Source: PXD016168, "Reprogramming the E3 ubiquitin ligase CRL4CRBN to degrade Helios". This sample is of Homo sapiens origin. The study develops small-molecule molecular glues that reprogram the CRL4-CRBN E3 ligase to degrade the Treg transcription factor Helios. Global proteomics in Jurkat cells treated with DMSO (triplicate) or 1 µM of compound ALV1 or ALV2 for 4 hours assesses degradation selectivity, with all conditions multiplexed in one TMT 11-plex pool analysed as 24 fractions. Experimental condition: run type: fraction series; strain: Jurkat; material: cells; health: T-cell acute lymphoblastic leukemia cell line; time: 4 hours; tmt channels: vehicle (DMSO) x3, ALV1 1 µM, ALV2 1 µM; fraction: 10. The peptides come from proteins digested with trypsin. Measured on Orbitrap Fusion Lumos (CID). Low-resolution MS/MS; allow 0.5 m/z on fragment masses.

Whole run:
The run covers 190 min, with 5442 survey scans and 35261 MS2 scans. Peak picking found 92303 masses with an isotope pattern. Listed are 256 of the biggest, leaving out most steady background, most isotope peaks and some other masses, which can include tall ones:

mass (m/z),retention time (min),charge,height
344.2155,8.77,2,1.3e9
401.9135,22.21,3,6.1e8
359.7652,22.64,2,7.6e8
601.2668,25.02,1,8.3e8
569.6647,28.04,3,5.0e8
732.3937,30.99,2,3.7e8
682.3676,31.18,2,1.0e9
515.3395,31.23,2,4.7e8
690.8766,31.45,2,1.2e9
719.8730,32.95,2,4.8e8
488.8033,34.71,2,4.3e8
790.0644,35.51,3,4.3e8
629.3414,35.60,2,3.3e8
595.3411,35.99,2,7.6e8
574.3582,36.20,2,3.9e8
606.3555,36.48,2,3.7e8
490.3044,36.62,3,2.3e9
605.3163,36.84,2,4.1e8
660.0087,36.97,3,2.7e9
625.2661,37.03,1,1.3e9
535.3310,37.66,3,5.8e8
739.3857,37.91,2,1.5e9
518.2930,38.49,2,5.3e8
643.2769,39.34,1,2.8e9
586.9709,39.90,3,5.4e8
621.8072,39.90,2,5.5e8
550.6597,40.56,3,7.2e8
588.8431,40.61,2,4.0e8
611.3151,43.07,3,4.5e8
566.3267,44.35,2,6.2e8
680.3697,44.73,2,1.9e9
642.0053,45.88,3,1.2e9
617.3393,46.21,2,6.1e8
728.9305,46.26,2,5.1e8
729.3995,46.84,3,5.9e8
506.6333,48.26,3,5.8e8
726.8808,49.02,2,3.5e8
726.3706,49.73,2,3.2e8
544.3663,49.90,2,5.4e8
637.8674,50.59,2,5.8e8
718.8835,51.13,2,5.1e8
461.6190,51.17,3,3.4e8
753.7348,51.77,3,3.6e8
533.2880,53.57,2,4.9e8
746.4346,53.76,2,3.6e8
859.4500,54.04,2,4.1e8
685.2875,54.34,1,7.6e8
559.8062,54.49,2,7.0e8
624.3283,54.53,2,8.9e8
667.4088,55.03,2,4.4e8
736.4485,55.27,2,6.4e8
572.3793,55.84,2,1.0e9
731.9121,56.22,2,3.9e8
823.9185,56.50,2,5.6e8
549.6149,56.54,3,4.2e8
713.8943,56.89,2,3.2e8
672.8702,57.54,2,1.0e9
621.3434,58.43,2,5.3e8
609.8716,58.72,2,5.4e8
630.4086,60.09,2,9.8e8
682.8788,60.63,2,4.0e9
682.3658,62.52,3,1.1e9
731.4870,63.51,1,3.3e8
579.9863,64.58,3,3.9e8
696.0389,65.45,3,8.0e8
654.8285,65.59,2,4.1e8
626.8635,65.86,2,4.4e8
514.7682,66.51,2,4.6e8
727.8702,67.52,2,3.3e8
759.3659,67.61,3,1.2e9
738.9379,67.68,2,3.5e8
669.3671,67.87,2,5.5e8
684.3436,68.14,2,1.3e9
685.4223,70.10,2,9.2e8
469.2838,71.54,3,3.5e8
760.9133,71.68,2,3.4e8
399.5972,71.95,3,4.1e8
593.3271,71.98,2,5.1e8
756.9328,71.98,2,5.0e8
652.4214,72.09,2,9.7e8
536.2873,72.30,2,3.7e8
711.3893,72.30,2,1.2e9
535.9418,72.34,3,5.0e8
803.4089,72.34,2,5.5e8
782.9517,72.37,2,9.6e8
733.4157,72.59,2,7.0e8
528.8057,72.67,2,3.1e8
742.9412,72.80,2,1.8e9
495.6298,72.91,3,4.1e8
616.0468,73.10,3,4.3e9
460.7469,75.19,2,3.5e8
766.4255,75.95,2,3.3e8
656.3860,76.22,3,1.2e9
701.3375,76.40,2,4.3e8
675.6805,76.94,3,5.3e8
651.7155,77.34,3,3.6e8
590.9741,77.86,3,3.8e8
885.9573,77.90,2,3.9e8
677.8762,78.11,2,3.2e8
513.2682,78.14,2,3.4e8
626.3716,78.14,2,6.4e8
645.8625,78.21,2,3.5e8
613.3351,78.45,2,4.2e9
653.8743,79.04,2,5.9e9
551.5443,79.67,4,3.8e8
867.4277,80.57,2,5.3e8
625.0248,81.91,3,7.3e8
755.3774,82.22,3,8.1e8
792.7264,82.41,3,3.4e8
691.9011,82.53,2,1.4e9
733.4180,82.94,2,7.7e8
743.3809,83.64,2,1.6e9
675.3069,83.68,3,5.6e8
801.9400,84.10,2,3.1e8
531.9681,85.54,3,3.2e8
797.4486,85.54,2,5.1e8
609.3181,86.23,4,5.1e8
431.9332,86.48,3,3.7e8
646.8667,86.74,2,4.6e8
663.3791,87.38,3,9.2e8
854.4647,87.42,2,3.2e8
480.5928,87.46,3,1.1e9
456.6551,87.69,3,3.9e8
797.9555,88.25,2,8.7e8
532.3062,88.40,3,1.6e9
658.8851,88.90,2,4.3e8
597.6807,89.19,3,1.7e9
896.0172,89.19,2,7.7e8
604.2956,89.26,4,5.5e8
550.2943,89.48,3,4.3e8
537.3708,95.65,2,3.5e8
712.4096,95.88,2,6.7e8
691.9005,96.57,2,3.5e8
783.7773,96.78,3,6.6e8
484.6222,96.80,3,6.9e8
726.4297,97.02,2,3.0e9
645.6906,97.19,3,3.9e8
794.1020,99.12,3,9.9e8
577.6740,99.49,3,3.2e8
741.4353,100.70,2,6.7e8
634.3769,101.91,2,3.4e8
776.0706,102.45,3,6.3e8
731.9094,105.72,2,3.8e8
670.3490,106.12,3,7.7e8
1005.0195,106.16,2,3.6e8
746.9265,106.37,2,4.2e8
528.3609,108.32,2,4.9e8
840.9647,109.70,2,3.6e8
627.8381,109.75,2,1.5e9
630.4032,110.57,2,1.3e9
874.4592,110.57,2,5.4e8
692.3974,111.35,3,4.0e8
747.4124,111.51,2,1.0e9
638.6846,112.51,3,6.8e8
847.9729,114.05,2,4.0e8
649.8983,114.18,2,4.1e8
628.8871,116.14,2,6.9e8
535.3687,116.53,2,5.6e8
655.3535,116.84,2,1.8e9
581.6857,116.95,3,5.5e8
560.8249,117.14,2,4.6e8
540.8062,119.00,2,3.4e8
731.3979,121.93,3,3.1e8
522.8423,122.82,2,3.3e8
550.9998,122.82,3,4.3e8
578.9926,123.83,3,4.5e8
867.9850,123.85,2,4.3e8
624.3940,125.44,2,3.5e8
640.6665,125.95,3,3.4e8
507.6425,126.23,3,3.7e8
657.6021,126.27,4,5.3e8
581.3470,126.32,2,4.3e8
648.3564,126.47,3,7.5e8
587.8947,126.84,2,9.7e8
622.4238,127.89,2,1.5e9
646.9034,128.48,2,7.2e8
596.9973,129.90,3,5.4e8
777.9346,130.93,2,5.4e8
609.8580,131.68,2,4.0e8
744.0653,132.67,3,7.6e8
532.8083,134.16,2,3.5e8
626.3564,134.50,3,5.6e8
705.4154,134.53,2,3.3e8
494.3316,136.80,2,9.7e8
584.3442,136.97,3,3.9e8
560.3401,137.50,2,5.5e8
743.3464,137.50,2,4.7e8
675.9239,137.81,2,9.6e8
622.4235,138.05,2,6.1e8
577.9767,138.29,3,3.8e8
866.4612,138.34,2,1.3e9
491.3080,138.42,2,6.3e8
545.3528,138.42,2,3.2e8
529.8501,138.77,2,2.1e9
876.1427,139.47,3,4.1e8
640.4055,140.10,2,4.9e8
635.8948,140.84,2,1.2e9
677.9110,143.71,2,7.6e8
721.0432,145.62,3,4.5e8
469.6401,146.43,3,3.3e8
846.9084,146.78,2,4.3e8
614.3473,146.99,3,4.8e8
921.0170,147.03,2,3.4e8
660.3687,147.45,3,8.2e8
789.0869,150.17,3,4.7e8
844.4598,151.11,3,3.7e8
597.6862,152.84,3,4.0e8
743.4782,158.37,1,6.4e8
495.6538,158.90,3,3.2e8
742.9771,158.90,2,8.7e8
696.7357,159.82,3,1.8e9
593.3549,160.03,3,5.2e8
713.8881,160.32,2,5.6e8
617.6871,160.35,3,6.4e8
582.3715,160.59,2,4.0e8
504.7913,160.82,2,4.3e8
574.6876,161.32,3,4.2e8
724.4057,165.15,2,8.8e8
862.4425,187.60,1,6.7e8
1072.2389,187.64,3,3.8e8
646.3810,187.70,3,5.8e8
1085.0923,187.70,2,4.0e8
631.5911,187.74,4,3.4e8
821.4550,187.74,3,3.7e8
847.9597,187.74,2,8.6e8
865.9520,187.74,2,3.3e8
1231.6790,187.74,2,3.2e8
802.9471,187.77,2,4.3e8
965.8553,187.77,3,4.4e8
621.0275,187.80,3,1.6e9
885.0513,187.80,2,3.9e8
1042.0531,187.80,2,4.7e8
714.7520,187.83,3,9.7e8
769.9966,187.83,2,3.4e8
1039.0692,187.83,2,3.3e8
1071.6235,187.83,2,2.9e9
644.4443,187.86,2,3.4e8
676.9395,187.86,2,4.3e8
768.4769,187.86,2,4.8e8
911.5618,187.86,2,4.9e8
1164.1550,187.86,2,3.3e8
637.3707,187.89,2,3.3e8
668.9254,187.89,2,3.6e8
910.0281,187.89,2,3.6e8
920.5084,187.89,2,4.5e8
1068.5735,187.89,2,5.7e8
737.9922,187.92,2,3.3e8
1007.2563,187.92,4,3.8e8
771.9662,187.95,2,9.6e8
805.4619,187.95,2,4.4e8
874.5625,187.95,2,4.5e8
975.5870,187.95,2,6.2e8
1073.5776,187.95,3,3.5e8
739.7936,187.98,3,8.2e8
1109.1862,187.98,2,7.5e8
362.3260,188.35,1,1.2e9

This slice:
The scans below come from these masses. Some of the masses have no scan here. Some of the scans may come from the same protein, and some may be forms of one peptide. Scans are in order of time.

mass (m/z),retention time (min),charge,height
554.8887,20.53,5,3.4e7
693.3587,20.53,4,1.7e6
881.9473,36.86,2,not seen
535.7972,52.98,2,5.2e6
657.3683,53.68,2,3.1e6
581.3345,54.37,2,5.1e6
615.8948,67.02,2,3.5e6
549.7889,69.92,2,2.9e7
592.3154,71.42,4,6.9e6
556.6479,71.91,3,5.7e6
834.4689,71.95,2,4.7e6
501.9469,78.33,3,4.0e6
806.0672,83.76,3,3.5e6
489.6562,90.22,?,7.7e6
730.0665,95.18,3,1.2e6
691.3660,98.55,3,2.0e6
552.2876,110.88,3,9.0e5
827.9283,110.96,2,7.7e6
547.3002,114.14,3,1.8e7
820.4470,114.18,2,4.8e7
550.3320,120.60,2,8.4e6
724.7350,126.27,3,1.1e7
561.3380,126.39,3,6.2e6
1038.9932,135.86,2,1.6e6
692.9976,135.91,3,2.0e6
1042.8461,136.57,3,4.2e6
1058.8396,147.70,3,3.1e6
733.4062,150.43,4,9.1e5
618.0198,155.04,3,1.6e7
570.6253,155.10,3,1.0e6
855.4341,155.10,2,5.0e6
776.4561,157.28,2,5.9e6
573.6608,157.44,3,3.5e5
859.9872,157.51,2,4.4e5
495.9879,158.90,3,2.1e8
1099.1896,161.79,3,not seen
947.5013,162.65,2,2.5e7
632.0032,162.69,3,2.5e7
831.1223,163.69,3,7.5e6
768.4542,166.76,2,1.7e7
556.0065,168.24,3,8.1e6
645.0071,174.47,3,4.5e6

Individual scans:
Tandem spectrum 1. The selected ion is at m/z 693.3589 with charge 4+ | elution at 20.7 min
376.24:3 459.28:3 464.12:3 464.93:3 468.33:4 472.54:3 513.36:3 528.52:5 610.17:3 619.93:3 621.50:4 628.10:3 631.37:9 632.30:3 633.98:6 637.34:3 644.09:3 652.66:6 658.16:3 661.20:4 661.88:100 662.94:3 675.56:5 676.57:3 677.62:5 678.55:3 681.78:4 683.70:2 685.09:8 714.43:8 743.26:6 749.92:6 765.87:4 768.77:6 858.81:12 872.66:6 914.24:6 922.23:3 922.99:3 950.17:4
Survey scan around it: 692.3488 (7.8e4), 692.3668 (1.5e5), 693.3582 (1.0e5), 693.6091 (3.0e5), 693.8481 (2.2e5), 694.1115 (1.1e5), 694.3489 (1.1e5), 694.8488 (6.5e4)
Best hit: (tmt)-THYPAQQGEYQTHQPVYHK(tmt)
Estimated probability: 99%
Source protein: BAG family molecular chaperone regulator 3 (BAG3, O95817)
Assigned peaks:
  376.24 y1
  468.33 b2
  513.36 y2
  621.50 b9++
  631.37 b3
  632.30 b3 iso1
  858.81 y12++
  872.66 y5
  950.17 b14++

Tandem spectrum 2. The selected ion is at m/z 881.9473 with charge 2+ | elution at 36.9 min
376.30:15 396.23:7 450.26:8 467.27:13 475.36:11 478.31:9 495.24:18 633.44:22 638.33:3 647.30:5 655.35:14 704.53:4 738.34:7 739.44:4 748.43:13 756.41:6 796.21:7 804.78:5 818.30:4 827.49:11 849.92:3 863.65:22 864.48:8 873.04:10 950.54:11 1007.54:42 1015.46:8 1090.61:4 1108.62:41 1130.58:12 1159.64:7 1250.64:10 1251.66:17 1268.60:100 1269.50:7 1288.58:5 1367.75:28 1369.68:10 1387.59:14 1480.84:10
Best hit: GPQLVC(cam)TGSDDGTVK(tmt)
Estimated probability: 99%
Source protein: U5 small nuclear ribonucleoprotein 40 kDa protein (SNRNP40, Q96DI7)
Assigned peaks:
  376.30 y1
  396.23 b4
  475.36 y2
  478.31 b5-NH3
  495.24 b5
  633.44 y4
  638.33 b6-NH3
  655.35 b6
  738.34 b7-H2O
  748.43 y5
  756.41 b7
  863.65 y6
  864.48 y6 iso1
  873.04 precursor-H2O++
  950.54 y7
  1007.54 y8
  1015.46 b10
  1090.61 y9-H2O
  1108.62 y9
  1130.58 b11
  1159.64 a12
  1250.64 y10-H2O
  1251.66 y10-NH3
  1268.60 y10
  1269.50 y10 iso1
  1288.58 b13
  1367.75 y11
  1369.68 b14-H2O
  1387.59 b14
  1480.84 y12

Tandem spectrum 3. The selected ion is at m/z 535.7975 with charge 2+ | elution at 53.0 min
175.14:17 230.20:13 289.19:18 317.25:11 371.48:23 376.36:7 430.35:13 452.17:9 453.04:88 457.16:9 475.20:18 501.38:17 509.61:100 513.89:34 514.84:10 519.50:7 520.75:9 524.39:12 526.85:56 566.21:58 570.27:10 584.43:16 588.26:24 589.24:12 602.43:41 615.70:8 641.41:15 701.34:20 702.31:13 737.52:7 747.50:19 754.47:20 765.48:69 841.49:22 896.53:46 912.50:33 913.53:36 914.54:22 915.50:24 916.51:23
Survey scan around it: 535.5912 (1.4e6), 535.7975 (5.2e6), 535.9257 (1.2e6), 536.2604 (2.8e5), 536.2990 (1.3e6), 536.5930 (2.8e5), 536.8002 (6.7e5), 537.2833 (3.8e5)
Best hit: (tmt)-SLATYMR
Estimated probability: 99%
Source protein: DNA replication complex GINS protein PSF1 (GINS1, Q14691)
Assigned peaks:
  175.14 y1
  289.19 y2-NH3 or a1
  317.25 b1
  430.35 b2
  452.17 y3-NH3
  501.38 b3
  526.85 precursor-H2O++
  570.27 y4
  584.43 b4-H2O
  602.43 b4
  641.41 y5
  747.50 b5-H2O
  754.47 y6
  765.48 b5
  896.53 b6

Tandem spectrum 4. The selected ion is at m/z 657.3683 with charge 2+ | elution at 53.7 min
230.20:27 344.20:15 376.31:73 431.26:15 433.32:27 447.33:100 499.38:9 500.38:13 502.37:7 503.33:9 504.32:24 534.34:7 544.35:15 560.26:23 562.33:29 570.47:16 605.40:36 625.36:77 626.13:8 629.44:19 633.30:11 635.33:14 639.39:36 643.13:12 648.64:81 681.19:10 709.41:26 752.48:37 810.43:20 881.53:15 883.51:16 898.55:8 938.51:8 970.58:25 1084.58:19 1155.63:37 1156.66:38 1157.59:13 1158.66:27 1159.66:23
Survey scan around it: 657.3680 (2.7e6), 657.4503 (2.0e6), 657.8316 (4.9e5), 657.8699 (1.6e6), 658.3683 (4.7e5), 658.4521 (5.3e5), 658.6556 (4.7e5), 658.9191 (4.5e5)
Best hit: (tmt)-NSMFTAGK(tmt)
Estimated probability: 99%
Source protein: C-myc promoter-binding protein (DENND4A, Q7Z401)
Assigned peaks:
  344.20 b1
  376.31 y1
  431.26 b2
  433.32 y2
  504.32 y3
  534.34 a3
  544.35 b3-H2O
  562.33 b3
  605.40 y4
  648.64 precursor-H2O++
  709.41 b4
  752.48 y5
  810.43 b5
  881.53 b6
  883.51 y6
  938.51 b7
  970.58 y7

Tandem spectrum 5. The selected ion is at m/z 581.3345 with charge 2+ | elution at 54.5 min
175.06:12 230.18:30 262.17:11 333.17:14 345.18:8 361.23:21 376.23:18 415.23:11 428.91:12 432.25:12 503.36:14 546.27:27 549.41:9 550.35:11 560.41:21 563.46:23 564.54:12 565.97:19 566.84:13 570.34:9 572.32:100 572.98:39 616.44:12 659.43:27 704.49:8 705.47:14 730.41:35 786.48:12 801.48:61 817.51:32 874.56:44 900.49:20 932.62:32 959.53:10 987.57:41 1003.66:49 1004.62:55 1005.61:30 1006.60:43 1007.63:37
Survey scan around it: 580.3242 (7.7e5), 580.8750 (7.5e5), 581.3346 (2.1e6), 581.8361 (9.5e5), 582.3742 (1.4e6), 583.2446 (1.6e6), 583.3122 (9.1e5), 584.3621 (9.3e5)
Best hit: (tmt)-MGQLASGIR
Estimated probability: 99%
Source protein: Utrophin (UTRN, P46939)
Assigned peaks:
  175.06 y1
  333.17 a1
  345.18 y3
  361.23 b1
  415.23 y4-NH3
  432.25 y4
  503.36 y5
  546.27 b3
  572.32 precursor-H2O++
  616.44 y6
  659.43 b4
  730.41 b5
  801.48 y8
  817.51 b6
  874.56 b7
  959.53 a8
  987.57 b8

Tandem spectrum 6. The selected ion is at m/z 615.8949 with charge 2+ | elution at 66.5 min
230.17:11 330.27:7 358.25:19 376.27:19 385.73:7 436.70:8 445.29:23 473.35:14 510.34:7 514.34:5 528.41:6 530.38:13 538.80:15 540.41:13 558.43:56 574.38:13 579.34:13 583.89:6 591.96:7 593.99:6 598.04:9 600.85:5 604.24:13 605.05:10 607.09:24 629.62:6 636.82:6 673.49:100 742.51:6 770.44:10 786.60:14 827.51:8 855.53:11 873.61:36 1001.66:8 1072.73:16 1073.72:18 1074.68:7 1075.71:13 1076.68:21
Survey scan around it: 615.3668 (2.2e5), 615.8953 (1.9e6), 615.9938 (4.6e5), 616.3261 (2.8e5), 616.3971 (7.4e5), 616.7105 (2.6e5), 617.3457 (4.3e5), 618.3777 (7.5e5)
Best hit: (tmt)-QSLPSLK(tmt)
Estimated probability: 75%
Source protein: Utrophin (UTRN, P46939), if the peptide is right
Assigned peaks:
  330.27 a1
  358.25 b1
  376.27 y1
  445.29 b2
  530.38 a3
  540.41 b3-H2O
  558.43 b3
  607.09 precursor-H2O++
  673.49 y4
  742.51 b5
  786.60 y5
  827.51 a6
  855.53 b6
  873.61 y6

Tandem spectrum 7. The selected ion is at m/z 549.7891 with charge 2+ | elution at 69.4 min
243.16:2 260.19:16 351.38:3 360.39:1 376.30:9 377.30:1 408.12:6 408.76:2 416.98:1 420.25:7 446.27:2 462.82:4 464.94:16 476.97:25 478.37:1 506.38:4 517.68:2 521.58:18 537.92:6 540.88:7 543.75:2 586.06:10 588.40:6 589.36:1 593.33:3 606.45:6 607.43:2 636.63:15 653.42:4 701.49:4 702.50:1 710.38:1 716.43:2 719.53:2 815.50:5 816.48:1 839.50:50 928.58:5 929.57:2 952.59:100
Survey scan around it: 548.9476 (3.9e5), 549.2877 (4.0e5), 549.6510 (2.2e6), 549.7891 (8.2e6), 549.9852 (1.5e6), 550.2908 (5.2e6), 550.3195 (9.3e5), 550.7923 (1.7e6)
Best hit: (tmt)-LYM(ox)GEIQ
Estimated probability: 99%
Source protein: U5 small nuclear ribonucleoprotein 40 kDa protein (SNRNP40, Q96DI7)
Assigned peaks:
  260.19 y2
  506.38 b2
  540.88 precursor-H2O++
  593.33 y5
  653.42 b3
  710.38 b4
  839.50 b5
  952.59 b6

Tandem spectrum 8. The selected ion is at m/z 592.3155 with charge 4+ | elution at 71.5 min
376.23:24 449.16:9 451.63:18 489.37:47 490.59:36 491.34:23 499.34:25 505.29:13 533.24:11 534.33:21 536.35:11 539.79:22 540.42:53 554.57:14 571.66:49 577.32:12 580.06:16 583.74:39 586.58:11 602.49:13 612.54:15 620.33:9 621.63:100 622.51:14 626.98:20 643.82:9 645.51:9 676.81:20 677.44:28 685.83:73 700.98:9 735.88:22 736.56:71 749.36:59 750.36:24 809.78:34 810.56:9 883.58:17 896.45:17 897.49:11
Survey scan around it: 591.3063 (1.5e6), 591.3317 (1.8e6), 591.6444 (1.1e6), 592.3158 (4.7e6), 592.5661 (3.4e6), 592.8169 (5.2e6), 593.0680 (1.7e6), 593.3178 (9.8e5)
Best hit: (tmt)-SSESEFTQYTTHHILK(tmt)
Estimated probability: 99%
Source protein: Protein ITPRID2 (ITPRID2, P28290)
Assigned peaks:
  376.23 y1 or a2
  489.37 y2
  505.29 a3
  533.24 b3
  602.49 y3
  620.33 b4
  621.63 y8++
  685.83 y9++
  735.88 y10++
  749.36 b5
  750.36 b5 iso1
  809.78 y11++
  896.45 b6
  897.49 b6 iso1

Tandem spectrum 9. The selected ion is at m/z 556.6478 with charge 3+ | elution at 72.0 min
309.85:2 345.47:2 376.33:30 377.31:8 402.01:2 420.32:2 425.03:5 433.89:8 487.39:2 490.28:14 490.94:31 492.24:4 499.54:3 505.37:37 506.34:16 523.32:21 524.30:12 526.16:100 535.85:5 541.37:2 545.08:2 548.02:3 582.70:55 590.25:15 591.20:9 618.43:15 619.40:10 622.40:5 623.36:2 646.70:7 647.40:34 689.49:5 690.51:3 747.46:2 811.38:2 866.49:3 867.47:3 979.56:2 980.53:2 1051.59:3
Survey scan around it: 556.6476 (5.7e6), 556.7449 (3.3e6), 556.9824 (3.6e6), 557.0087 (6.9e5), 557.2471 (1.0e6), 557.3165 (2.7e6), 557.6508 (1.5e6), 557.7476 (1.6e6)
Best hit: (tmt)-TSM(ox)ETALALEK(tmt)
Estimated probability: 99%
Source protein: F-box only protein 22 (FBXO22, Q8NEZ5)
Assigned peaks:
  309.85 y3++
  376.33 y1
  377.31 y1 iso1
  402.01 y5++
  433.89 b6++
  487.39 y2-H2O
  490.28 b7++
  505.37 y2
  506.34 y2 iso1
  526.16 b8++
  582.70 b9++
  618.43 y3
  689.49 y4
  866.49 b6
  979.56 b7

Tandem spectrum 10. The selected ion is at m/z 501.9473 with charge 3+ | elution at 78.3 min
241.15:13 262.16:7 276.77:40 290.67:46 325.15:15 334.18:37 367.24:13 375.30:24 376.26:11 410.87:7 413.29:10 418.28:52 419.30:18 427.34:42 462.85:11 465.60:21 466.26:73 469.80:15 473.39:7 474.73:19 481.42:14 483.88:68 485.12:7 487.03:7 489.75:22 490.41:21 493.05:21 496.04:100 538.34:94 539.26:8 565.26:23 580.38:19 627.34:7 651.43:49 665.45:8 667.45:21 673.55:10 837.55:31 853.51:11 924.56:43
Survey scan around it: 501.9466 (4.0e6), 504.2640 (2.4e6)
Best hit: (tmt)-HNVSWLYLSR
Estimated probability: 99%
Source protein: Serine/threonine-protein kinase RIO2 (RIOK2, Q9BVS4)
Assigned peaks:
  241.15 b2++
  262.16 y2
  290.67 b3++
  334.18 b4++
  367.24 b1
  375.30 y3
  418.28 b5-H2O++
  427.34 b5++
  462.85 y7++
  474.73 b6-H2O++
  481.42 b2
  483.88 b6++
  496.04 precursor-H2O+++
  538.34 y4
  539.26 y4 iso1
  565.26 b7++
  580.38 b3
  651.43 y5
  665.45 b9++
  667.45 b4
  837.55 y6
  853.51 b5
  924.56 y7

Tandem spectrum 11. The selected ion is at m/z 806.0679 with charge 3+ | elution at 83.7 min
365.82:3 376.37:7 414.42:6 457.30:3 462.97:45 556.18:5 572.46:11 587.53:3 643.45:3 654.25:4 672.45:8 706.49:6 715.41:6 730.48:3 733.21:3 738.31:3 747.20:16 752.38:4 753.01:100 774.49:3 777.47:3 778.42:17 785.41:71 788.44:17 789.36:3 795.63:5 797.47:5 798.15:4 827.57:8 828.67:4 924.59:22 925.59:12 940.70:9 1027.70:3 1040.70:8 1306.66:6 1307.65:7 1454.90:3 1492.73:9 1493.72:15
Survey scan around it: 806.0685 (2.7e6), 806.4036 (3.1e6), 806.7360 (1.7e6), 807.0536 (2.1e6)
Best hit: (tmt)-QVSEGMDGSADWPPPQEK(tmt)
Estimated probability: 90%
Source protein: E3 ubiquitin-protein ligase HERC2 (HERC2, O95714)
Assigned peaks:
  376.37 y1
  414.42 y5++
  457.30 b2
  462.97 y6++
  587.53 b10-H2O++
  747.20 b12++
  778.42 y12++
  795.63 b13++
  827.57 y5
  828.67 y5 iso1
  924.59 y6
  925.59 y6 iso1
  1306.66 b11
  1492.73 b12

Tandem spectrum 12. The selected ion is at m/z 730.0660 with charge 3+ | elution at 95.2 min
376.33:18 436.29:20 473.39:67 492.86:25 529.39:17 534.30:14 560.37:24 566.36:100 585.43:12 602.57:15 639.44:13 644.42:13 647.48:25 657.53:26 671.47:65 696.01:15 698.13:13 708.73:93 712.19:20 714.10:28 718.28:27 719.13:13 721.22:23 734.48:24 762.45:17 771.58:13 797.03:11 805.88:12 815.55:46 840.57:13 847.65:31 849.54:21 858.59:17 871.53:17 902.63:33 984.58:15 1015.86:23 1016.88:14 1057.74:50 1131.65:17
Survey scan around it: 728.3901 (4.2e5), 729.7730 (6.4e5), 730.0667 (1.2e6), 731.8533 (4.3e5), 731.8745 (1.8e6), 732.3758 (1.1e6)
Best hit: (tmt)-QFNDHLM(ox)PLISSSPK(tmt)
Estimated probability: 99%
Source protein: Exocyst complex component 5 (EXOC5, O00471)
Assigned peaks:
  376.33 y1
  436.29 b5++
  473.39 y2
  492.86 b6++
  529.39 y8++
  560.37 y3
  566.36 b7++
  647.48 y4
  671.47 b9++
  734.48 y5 or b4
  762.45 b11-H2O++
  771.58 b11++
  847.65 y6
  849.54 b13-H2O++
  858.59 b13++
  871.53 b5
  984.58 b6
  1057.74 y8
  1131.65 b7

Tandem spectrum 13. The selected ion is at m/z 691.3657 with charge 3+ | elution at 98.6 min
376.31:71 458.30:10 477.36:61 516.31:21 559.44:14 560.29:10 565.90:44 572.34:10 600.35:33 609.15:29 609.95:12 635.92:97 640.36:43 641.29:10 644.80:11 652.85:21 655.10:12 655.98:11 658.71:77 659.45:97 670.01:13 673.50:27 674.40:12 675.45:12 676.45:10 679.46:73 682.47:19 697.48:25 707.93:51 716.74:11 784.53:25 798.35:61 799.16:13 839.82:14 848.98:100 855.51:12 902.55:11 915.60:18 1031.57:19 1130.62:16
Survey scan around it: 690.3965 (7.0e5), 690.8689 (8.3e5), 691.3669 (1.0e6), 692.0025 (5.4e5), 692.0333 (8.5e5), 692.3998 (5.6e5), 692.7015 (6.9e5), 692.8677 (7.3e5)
Best hit: (tmt)-EDTLDVEVSASGYTK(tmt)
Estimated probability: 99%
Source protein: Serine/threonine-protein kinase RIO2 (RIOK2, Q9BVS4)
Assigned peaks:
  376.31 y1
  477.36 y2
  516.31 b7++
  565.90 b8++
  600.35 b9-H2O++
  640.36 y3
  641.29 y3 iso1
  644.80 b10++
  679.46 b11-H2O++ or y4-H2O
  697.48 y4
  707.93 b12-H2O++
  784.53 y5
  798.35 b13++
  848.98 b14++
  855.51 y6
  902.55 b6
  1031.57 b7
  1130.62 b8

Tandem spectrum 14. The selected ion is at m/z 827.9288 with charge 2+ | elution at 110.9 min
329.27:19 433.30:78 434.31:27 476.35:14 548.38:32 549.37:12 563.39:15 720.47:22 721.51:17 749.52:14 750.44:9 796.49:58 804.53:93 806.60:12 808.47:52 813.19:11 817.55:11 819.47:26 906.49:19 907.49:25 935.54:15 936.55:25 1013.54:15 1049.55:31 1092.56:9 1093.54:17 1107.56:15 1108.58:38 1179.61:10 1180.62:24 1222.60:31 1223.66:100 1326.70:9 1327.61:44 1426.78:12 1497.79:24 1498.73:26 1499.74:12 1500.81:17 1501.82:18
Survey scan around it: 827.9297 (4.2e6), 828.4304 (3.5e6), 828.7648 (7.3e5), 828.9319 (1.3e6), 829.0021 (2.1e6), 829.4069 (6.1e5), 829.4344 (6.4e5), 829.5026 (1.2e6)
Best hit: (tmt)-VFSWGEGDDGK(tmt)
Estimated probability: 99%
Source protein: E3 ubiquitin-protein ligase HERC2 (HERC2, O95714)
Assigned peaks:
  329.27 b1
  433.30 y2
  434.31 y2 iso1
  476.35 b2
  548.38 y3
  549.37 y3 iso1
  563.39 b3
  720.47 y5
  749.52 b4
  806.60 b5
  906.49 y7
  907.49 a6
  935.54 b6
  1092.56 y8
  1107.56 b8
  1179.61 y9
  1222.60 b9
  1326.70 y10

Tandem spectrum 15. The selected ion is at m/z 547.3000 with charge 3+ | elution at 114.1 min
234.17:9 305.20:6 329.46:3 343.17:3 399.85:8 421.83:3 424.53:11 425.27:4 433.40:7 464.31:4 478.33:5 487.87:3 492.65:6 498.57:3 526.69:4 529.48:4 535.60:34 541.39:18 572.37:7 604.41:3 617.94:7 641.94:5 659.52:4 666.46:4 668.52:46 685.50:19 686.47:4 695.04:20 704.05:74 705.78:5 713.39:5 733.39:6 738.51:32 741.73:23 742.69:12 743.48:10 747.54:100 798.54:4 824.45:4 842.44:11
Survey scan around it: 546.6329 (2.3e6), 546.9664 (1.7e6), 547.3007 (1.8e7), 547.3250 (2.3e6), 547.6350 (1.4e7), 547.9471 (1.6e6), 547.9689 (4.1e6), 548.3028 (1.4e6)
Best hit: (tmt)-VQDLIEGHLTASQ
Estimated probability: 99%
Source protein: Gem-associated protein 6 (GEMIN6, Q8WXD5)
Assigned peaks:
  234.17 y2
  305.20 y3
  399.85 b5++
  421.83 y8++
  464.31 b6++
  478.33 y9++
  541.39 precursor-H2O+++
  572.37 b3
  617.94 b9++
  668.52 b10++
  685.50 b4
  686.47 b4 iso1
  695.04 b11-H2O++
  704.05 b11++
  713.39 y7
  738.51 b12-H2O++
  747.54 b12++
  798.54 b5
  824.45 y8-H2O
  842.44 y8

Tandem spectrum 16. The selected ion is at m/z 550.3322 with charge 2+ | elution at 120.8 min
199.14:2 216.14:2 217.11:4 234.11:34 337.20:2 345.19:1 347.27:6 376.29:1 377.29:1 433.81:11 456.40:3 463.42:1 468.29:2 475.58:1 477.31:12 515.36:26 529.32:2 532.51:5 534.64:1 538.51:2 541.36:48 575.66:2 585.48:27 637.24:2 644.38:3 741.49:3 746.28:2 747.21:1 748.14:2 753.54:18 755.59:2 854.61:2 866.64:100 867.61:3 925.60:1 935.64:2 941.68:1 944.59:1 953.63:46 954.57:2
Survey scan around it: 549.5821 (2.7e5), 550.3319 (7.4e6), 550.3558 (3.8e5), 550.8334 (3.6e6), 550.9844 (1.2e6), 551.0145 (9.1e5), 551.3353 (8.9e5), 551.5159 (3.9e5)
Best hit: (tmt)-LLEPALSQ
Estimated probability: 99%
Source protein: Folylpolyglutamate synthase, mitochondrial (FPGS, Q05932)
Assigned peaks:
  216.14 y2-H2O
  217.11 y2-NH3
  234.11 y2
  347.27 y3
  456.40 b2
  515.36 y5
  541.36 precursor-H2O++
  585.48 b3
  644.38 y6
  753.54 b5
  866.64 b6
  867.61 b6 iso1
  953.63 b7
  954.57 b7 iso1

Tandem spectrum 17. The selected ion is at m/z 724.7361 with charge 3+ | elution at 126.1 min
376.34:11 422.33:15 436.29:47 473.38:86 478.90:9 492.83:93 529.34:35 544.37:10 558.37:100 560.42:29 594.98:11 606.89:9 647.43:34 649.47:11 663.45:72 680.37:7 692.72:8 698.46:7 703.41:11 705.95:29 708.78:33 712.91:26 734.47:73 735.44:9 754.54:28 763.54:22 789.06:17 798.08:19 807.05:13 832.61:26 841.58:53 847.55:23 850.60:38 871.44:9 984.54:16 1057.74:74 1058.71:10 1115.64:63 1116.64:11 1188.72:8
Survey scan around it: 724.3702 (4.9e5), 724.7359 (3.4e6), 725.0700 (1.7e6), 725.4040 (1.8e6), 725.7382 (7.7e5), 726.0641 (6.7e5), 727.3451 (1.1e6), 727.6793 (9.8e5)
Relative to scan 12, this peptide measures about 15.99 Da lighter. Recurring here: that scan's b6++, y1, y2, y3, y4, y6, y8 and y8++. Moved by the same mass, divided by the ion's charge: that scan's b7 to 1115.64, b7++ to 558.37, b9++ to 663.45, b11++ to 763.54, b13++ to 850.60.
Best hit: (tmt)-QFNDHLMPLISSSPK(tmt)
Estimated probability: 99%
Source protein: Exocyst complex component 5 (EXOC5, O00471)
Assigned peaks:
  376.34 y1
  436.29 b5++
  473.38 y2
  492.83 b6++
  529.34 y8++
  558.37 b7++
  560.42 y3
  594.98 y9++
  606.89 b8++
  647.43 y4
  663.45 b9++
  734.47 y5
  735.44 y5 iso1
  754.54 b11-H2O++
  763.54 b11++
  798.08 b12-H2O++
  807.05 b12++
  841.58 b13-H2O++
  847.55 y6
  850.60 b13++
  871.44 b5
  984.54 b6
  1057.74 y8
  1058.71 y8 iso1
  1115.64 b7
  1116.64 b7 iso1
  1188.72 y9

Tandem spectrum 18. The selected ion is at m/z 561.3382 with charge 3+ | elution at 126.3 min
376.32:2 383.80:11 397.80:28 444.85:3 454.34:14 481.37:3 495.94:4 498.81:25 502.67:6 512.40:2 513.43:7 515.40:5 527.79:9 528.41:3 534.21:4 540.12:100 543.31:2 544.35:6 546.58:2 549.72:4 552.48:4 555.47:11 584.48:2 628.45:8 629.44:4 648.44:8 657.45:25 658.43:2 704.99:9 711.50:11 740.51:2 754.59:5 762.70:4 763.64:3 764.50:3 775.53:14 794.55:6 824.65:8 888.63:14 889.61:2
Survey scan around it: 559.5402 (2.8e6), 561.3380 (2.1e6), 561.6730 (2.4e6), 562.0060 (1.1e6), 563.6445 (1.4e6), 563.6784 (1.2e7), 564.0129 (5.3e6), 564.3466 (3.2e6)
Best hit: (tmt)-VTNLHLM(ox)LQLVR
Estimated probability: 99%
Source protein: General vesicular transport factor p115 (USO1, O60763)
Assigned peaks:
  397.80 b5++
  444.85 y7++
  454.34 b6++
  513.43 y8++
  515.40 y4
  527.79 b7++
  544.35 b3
  555.47 precursor-H2O+++
  584.48 b8++
  628.45 y5
  648.44 b9++
  657.45 b4
  658.43 b4 iso1
  704.99 b10++
  754.59 b11++
  775.53 y6
  794.55 b5
  888.63 y7

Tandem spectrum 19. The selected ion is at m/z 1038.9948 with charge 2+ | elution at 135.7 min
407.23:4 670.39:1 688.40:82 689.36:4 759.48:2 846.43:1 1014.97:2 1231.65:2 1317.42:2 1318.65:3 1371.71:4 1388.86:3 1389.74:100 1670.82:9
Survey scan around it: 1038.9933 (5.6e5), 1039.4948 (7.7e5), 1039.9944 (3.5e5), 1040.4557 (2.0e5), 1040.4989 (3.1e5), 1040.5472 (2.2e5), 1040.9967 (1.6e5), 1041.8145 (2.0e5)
Best hit: (tmt)-SYLMTNYESAPPSPQY
Estimated probability: 90%
Source protein: Gamma-glutamylcyclotransferase (GGCT, O75223)
Assigned peaks:
  407.23 y3
  670.39 y6-H2O
  688.40 y6
  689.36 y6 iso1
  759.48 y7
  846.43 y8
  1231.65 b8
  1318.65 b9
  1371.71 b10-H2O
  1389.74 b10
  1670.82 b13

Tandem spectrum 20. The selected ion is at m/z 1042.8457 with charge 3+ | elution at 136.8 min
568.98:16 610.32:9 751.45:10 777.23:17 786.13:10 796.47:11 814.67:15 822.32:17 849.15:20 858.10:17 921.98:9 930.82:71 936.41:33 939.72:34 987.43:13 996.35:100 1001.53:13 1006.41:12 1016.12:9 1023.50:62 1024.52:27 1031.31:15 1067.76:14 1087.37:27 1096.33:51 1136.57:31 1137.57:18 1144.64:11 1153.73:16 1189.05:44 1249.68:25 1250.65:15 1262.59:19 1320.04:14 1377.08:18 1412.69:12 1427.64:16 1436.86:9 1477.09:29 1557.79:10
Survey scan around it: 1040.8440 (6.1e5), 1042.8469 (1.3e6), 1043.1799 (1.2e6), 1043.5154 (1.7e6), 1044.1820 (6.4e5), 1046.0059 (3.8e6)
Best hit: (tmt)-GHADSVTGLSLSSEGSYLLSNAM(ox)DNTVR
Estimated probability: 99%
Source protein: U5 small nuclear ribonucleoprotein 40 kDa protein (SNRNP40, Q96DI7)
Assigned peaks:
  568.98 y10++ or b10-H2O++
  610.32 b4
  751.45 y6
  786.13 b14++
  796.47 b6
  814.67 b15++
  822.32 y7
  849.15 b16-H2O++
  858.10 b16++
  930.82 y17++
  936.41 y8
  939.72 b17++
  996.35 b18++
  1006.41 y9-NH3
  1023.50 y9
  1024.52 y9 iso1
  1087.37 y20++ or b20-H2O++
  1096.33 b20++
  1136.57 y10
  1137.57 y10 iso1
  1189.05 b22++
  1249.68 y11
  1250.65 y11 iso1
  1262.59 b23++
  1320.04 b24++
  1377.08 b25++
  1412.69 y12
  1427.64 b26++
  1477.09 b27++

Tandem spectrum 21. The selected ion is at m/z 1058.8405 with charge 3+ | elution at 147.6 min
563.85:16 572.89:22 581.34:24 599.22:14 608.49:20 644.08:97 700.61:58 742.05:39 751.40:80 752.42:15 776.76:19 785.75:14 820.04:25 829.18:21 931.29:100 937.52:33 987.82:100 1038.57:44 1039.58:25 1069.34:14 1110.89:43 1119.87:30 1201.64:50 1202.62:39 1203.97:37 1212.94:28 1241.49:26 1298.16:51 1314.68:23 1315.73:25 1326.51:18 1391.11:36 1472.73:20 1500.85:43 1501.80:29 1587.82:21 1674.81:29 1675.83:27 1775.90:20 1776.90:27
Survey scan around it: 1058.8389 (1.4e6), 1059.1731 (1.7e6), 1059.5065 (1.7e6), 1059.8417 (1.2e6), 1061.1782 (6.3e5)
Best hit: (tmt)-DIAC(cam)GSSHSAALTSSGELYTWGLGEYGR
Estimated probability: 99%
Source protein: E3 ubiquitin-protein ligase HERC2 (HERC2, O95714)
Assigned peaks:
  563.85 b9-H2O++
  572.89 b9++
  581.34 y5
  608.49 b10++
  644.08 b11++
  700.61 b12++
  751.40 y7
  752.42 y7 iso1
  829.18 b15-H2O++ or y15-H2O++
  931.29 b17++
  937.52 y8
  987.82 b18++
  1038.57 y9
  1069.34 b19++
  1110.89 b20-H2O++
  1119.87 b20++
  1201.64 y10
  1202.62 y10 iso1
  1212.94 b21++
  1241.49 b22++
  1314.68 y11
  1326.51 b24++
  1391.11 b25++
  1587.82 y14 or b14
  1674.81 y15 or b15
  1775.90 y16

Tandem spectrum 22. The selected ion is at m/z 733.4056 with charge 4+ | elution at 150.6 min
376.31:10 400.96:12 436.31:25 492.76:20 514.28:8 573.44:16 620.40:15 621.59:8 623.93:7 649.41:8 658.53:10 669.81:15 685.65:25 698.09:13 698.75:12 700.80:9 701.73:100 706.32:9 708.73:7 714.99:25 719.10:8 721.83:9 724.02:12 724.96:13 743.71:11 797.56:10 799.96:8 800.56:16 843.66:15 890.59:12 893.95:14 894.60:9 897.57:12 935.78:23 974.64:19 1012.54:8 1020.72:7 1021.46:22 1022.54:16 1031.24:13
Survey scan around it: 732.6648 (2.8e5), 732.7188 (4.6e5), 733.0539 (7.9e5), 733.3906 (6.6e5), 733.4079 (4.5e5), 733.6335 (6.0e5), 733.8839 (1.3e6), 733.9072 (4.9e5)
Best hit: no reliable match

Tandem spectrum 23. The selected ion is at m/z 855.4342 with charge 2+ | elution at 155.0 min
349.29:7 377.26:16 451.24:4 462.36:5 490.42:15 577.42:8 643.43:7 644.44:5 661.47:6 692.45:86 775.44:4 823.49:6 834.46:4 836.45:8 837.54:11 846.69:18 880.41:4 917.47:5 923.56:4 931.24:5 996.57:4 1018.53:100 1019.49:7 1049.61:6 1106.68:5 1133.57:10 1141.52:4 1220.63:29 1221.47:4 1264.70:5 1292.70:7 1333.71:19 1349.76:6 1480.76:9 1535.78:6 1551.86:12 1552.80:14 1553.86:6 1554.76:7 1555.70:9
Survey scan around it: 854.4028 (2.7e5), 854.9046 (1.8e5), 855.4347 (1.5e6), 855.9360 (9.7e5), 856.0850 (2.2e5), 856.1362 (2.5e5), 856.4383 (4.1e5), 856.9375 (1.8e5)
Best hit: (tmt)-FISDGSVNGWGWR
Estimated probability: 99%
Source protein: E3 ubiquitin-protein ligase HERC2 (HERC2, O95714)
Assigned peaks:
  349.29 a1
  377.26 b1
  462.36 a2
  490.42 b2
  577.42 b3
  643.43 y5-H2O
  661.47 y5
  692.45 b4
  775.44 y6
  836.45 b6
  846.69 precursor-H2O++
  917.47 b7-H2O
  1018.53 y9
  1019.49 y9 iso1
  1049.61 b8
  1106.68 b9
  1133.57 y10
  1220.63 y11
  1221.47 y11 iso1
  1264.70 a10
  1292.70 b10
  1333.71 y12
  1349.76 b11
  1535.78 b12

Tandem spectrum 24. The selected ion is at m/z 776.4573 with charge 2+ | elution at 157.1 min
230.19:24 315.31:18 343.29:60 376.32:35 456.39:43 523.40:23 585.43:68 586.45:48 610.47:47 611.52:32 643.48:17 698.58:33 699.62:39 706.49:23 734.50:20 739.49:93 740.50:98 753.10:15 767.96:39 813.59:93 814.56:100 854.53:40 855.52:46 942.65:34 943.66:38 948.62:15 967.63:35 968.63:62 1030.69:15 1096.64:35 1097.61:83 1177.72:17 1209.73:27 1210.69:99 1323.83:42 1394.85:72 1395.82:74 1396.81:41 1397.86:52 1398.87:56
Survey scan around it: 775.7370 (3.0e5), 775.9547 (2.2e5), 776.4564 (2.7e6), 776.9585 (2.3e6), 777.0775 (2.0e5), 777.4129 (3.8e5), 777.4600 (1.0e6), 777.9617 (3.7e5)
Best hit: (tmt)-LIELDESFK(tmt)
Estimated probability: 99%
Source protein: C-myc promoter-binding protein (DENND4A, Q7Z401)
Assigned peaks:
  315.31 a1
  343.29 b1
  376.32 y1
  456.39 b2
  523.40 y2
  585.43 b3
  610.47 y3
  698.58 b4
  739.49 y4
  813.59 b5
  854.53 y5
  942.65 b6
  967.63 y6
  1096.64 y7
  1209.73 y8

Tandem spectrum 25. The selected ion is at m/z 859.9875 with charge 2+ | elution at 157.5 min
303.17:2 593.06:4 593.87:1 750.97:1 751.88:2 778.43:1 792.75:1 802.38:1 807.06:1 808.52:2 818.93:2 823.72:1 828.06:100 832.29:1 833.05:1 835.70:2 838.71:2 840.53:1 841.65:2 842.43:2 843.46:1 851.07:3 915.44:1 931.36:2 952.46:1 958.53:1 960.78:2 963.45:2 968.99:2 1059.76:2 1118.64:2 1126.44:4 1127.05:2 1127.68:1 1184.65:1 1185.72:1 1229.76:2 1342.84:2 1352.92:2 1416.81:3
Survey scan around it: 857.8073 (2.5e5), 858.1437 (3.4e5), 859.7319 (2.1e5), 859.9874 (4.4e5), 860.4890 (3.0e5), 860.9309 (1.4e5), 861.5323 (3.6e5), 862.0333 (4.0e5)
Best hit: (tmt)-M(ox)LGLTVSLIQDAGR
Estimated probability: 90%
Source protein: Peptidyl-tRNA hydrolase 2, mitochondrial (PTRH2, Q9Y3E5)
Assigned peaks:
  841.65 y8-H2O
  851.07 precursor-H2O++
  1059.76 y10
  1229.76 y12
  1342.84 y13
  1416.81 b11

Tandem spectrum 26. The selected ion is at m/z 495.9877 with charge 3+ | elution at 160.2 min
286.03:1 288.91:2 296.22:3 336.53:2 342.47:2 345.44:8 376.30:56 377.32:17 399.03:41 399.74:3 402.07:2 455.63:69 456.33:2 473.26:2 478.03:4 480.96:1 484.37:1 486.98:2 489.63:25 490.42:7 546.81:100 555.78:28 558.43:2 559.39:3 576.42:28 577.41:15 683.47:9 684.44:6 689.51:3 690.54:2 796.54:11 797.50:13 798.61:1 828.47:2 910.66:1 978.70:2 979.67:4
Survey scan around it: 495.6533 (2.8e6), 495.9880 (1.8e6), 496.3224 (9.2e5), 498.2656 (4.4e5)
Best hit: (tmt)-M(ox)ISLIIPPK(tmt)
Estimated probability: 95%
Source protein: Eukaryotic peptide chain release factor subunit 1 (ETF1, P62495)
Assigned peaks:
  342.47 y4++
  376.30 y1
  399.03 y5++
  455.63 y6++
  456.33 y2-NH3
  546.81 b8-H2O++ or y8-H2O++
  555.78 y8++ or b8++
  559.39 b3-H2O
  683.47 y4
  796.54 y5
  979.67 y7-NH3

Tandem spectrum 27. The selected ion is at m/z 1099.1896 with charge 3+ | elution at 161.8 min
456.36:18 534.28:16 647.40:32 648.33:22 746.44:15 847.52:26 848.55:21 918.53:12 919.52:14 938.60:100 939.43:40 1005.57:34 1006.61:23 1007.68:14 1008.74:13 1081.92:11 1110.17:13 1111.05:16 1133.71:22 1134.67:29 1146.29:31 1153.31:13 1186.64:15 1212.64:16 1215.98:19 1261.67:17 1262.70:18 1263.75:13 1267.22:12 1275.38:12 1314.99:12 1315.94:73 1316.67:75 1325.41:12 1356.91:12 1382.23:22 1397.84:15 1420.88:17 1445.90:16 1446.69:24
Best hit: (tmt)-LIGPSC(cam)DNVEEDMNASAQGASATVLEETR with an M+2 precursor
Estimated probability: 50%
Close rivals: (tmt)-LIGPSC(cam)DN(deam)VEEDMNASAQGASATVLEETR with an M+1 precursor (confidence 30%); (tmt)-LIGPSC(cam)DNVEEDMN(deam)ASAQGASATVLEETR with an M+1 precursor (confidence 5%)
Either deamidation, or the instrument picked a heavier isotope.
Source protein: E3 ubiquitin-protein ligase HERC2 (HERC2, O95714)
Assigned peaks for the first candidate:
  456.36 b2
  534.28 y4
  647.40 y5
  746.44 y6
  847.52 y7
  918.53 y8
  1005.57 y9
  1006.61 y9 iso1
  1133.71 y11
  1261.67 y12
  1382.23 y26-H2O++

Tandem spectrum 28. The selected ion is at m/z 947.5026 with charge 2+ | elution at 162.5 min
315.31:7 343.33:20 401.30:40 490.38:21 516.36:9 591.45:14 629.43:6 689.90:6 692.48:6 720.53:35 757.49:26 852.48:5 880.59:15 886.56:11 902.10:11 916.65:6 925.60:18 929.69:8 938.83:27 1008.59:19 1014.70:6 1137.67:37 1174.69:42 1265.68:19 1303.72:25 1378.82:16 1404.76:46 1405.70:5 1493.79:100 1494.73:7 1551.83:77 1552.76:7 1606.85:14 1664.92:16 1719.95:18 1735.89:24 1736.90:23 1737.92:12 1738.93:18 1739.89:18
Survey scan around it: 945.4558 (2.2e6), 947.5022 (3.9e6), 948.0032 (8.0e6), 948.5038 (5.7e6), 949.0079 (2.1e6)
Best hit: (tmt)-LFTEC(cam)QEQLDILR
Estimated probability: 99%
Source protein: Protein HIRA (HIRA, P54198)
Assigned peaks:
  315.31 a1
  343.33 b1
  401.30 y3
  490.38 b2
  516.36 y4
  591.45 b3
  629.43 y5
  692.48 a4
  720.53 b4
  757.49 y6
  852.48 a5
  880.59 b5
  886.56 y7
  938.83 precursor-H2O++
  1008.59 b6
  1014.70 y8
  1137.67 b7
  1174.69 y9
  1265.68 b8
  1303.72 y10
  1378.82 b9
  1404.76 y11
  1405.70 y11 iso1
  1493.79 b10
  1494.73 b10 iso1
  1551.83 y12
  1552.76 y12 iso1
  1606.85 b11
  1719.95 b12

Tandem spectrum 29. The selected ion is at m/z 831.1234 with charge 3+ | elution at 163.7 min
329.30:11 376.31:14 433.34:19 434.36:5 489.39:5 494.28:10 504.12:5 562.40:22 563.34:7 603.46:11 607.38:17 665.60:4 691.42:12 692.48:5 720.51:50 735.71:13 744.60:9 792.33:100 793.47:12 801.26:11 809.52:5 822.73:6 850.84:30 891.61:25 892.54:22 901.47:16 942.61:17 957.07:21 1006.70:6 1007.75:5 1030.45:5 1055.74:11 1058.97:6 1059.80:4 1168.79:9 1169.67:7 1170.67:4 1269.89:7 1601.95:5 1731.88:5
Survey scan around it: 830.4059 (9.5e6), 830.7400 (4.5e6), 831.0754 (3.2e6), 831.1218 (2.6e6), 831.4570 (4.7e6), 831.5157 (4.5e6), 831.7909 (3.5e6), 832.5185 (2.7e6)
Best hit: (tmt)-VPPN(deam)GLVVYC(cam)GTIVTEEGK(tmt)
Estimated probability: 85%
Source protein: Eukaryotic peptide chain release factor subunit 1 (ETF1, P62495)
Assigned peaks:
  329.30 b1
  376.31 y1
  433.34 y2
  434.36 y2 iso1
  562.40 y3
  563.34 y3 iso1
  665.60 b10++
  691.42 y4
  692.48 y4 iso1
  735.71 b12-H2O++
  744.60 b12++
  792.33 y5
  793.47 y5 iso1
  801.26 b13++
  850.84 b14++
  891.61 y6
  901.47 b15++
  1006.70 b8

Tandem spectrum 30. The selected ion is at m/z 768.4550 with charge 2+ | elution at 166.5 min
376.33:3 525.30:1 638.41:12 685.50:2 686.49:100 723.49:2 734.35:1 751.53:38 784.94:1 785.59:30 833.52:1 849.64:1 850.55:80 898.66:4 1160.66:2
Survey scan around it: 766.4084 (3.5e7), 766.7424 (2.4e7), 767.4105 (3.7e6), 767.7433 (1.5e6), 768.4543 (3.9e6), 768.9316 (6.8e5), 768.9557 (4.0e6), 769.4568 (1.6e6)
Best hit: no peptide assigned

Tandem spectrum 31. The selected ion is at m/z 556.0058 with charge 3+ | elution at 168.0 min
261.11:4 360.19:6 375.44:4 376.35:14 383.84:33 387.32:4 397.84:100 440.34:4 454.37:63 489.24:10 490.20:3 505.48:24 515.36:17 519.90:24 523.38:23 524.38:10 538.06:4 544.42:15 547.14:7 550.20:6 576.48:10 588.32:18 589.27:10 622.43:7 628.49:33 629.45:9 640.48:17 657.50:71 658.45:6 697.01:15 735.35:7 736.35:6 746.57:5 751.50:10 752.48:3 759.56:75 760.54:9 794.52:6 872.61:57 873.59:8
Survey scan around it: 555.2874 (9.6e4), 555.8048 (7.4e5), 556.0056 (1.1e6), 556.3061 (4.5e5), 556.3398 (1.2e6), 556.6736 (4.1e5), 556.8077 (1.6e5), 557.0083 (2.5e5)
Compared with scan 18, the neutral mass is about 16.00 Da lighter. Recurring here: scan 18's b3, b4, b5, b5++, b6++, y4 and y5. Shifted by that mass, divided by the ion's charge: scan 18's b7++ to 519.90, b8++ to 576.48, b10++ to 697.01, b11++ to 746.57, y6 to 759.56.
Best hit: (tmt)-VTNLHLMLQLVR
Estimated probability: 99%
Source protein: General vesicular transport factor p115 (USO1, O60763)
Assigned peaks:
  387.32 y3
  397.84 b5++
  454.37 b6++
  505.48 y8++
  515.36 y4
  519.90 b7++
  544.42 b3
  550.20 precursor-H2O+++
  576.48 b8++
  628.49 y5
  629.45 y5 iso1
  640.48 b9++ or b4-NH3
  657.50 b4
  658.45 b4 iso1
  697.01 b10++
  746.57 b11++
  759.56 y6
  760.54 y6 iso1
  794.52 b5
  872.61 y7
  873.59 y7 iso1

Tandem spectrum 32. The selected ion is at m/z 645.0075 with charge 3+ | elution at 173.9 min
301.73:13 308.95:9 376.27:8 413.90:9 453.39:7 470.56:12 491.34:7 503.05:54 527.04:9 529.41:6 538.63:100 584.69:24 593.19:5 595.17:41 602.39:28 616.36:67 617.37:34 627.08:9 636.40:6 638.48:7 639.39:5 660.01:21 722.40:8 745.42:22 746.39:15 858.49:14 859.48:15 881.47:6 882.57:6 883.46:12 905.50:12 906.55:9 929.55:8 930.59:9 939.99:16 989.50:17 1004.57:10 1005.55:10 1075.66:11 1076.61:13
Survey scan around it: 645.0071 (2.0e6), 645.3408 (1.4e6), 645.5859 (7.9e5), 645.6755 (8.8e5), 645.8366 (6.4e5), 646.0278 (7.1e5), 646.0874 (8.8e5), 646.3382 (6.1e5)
Best hit: (tmt)-LEDGFNVALEPLAC(cam)R
Estimated probability: 90%
Source protein: Cytosolic endo-beta-N-acetylglucosaminidase (ENGASE, Q8NFI3)
Assigned peaks:
  308.95 y5++
  453.39 b6++
  503.05 b7++
  529.41 b8-H2O++
  538.63 b8++
  595.17 b9++
  616.36 y5
  617.37 y5 iso1
  636.40 y11-H2O++
  722.40 y13-H2O++
  745.42 y6
  858.49 y7
  905.50 b6
  906.55 b6 iso1
  929.55 y8
  1004.57 b7
  1075.66 b8

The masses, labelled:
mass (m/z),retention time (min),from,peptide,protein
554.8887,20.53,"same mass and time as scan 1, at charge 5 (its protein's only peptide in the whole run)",(tmt)-THYPAQQGEYQTHQPVYHK(tmt),BAG3 (rests on one peptide)
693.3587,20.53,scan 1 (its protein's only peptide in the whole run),(tmt)-THYPAQQGEYQTHQPVYHK(tmt),BAG3 (rests on one peptide)
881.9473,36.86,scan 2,GPQLVC(cam)TGSDDGTVK(tmt),SNRNP40
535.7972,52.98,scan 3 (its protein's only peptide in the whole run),(tmt)-SLATYMR,GINS1 (rests on one peptide)
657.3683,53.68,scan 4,(tmt)-NSMFTAGK(tmt),DENND4A
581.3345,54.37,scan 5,(tmt)-MGQLASGIR,UTRN
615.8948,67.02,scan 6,(tmt)-QSLPSLK(tmt) (uncertain),"UTRN, if the peptide is right"
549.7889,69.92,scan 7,(tmt)-LYM(ox)GEIQ,SNRNP40
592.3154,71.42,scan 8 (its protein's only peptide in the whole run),(tmt)-SSESEFTQYTTHHILK(tmt),ITPRID2 (rests on one peptide)
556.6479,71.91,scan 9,(tmt)-TSM(ox)ETALALEK(tmt),FBXO22
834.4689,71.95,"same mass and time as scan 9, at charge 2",(tmt)-TSM(ox)ETALALEK(tmt),FBXO22
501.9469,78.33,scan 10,(tmt)-HNVSWLYLSR,RIOK2
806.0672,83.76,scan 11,(tmt)-QVSEGMDGSADWPPPQEK(tmt),HERC2
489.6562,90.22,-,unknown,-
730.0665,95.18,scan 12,(tmt)-QFNDHLM(ox)PLISSSPK(tmt),EXOC5
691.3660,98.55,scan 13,(tmt)-EDTLDVEVSASGYTK(tmt),RIOK2
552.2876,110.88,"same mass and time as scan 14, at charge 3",(tmt)-VFSWGEGDDGK(tmt),HERC2
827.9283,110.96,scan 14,(tmt)-VFSWGEGDDGK(tmt),HERC2
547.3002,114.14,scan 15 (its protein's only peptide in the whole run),(tmt)-VQDLIEGHLTASQ,GEMIN6 (rests on one peptide)
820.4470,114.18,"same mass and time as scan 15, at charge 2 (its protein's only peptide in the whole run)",(tmt)-VQDLIEGHLTASQ,GEMIN6 (rests on one peptide)
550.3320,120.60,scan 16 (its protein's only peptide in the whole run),(tmt)-LLEPALSQ,FPGS (rests on one peptide)
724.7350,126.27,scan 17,(tmt)-QFNDHLMPLISSSPK(tmt),EXOC5
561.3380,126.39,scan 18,(tmt)-VTNLHLM(ox)LQLVR,USO1
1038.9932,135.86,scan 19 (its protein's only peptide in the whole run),(tmt)-SYLMTNYESAPPSPQY,GGCT (rests on one peptide)
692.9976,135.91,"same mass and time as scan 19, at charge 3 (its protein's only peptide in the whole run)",(tmt)-SYLMTNYESAPPSPQY,GGCT (rests on one peptide)
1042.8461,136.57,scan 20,(tmt)-GHADSVTGLSLSSEGSYLLSNAM(ox)DNTVR,SNRNP40
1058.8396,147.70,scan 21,(tmt)-DIAC(cam)GSSHSAALTSSGELYTWGLGEYGR,HERC2
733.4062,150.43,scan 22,unknown,-
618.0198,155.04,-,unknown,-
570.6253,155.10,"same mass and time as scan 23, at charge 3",(tmt)-FISDGSVNGWGWR,HERC2
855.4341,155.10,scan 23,(tmt)-FISDGSVNGWGWR,HERC2
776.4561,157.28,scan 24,(tmt)-LIELDESFK(tmt),DENND4A
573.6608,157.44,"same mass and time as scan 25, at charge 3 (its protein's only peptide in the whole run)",(tmt)-M(ox)LGLTVSLIQDAGR,PTRH2 (rests on one peptide)
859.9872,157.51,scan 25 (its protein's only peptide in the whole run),(tmt)-M(ox)LGLTVSLIQDAGR,PTRH2 (rests on one peptide)
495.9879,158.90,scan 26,(tmt)-M(ox)ISLIIPPK(tmt),ETF1
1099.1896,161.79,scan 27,(tmt)-LIGPSC(cam)DNVEEDMNASAQGASATVLEETR with an M+2 precursor (uncertain),HERC2
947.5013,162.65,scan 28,(tmt)-LFTEC(cam)QEQLDILR,HIRA
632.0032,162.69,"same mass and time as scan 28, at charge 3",(tmt)-LFTEC(cam)QEQLDILR,HIRA
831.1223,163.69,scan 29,(tmt)-VPPN(deam)GLVVYC(cam)GTIVTEEGK(tmt),ETF1
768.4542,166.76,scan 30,unknown,-
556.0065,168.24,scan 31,(tmt)-VTNLHLMLQLVR,USO1
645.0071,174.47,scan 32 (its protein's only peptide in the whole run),(tmt)-LEDGFNVALEPLAC(cam)R,ENGASE (rests on one peptide)

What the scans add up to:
- Scans 2, 7 and 20: 3 peptides of U5 small nuclear ribonucleoprotein 40 kDa protein (SNRNP40, Q96DI7). These scans cover residues 163-177, 233-260 and 351-357 of its 357 residues.
- Scans 4 and 24: 2 peptides of C-myc promoter-binding protein (DENND4A, Q7Z401). These scans cover residues 662-670 and 1321-1328 of its 1863 residues.
- Scans 10 and 13: 2 peptides of Serine/threonine-protein kinase RIO2 (RIOK2, Q9BVS4). These scans cover residues 146-155 and 293-307 of its 552 residues.
- Scans 11, 14, 21, 23 and 27: 5 peptides of E3 ubiquitin-protein ligase HERC2 (HERC2, O95714). These scans cover residues 808-825, 1820-1848, 3068-3078, 3103-3130 and 3691-3703 of its 4834 residues.
- Scans 26 and 29: 2 peptides of Eukaryotic peptide chain release factor subunit 1 (ETF1, P62495). These scans cover residues 34-42 and 88-106 of its 437 residues.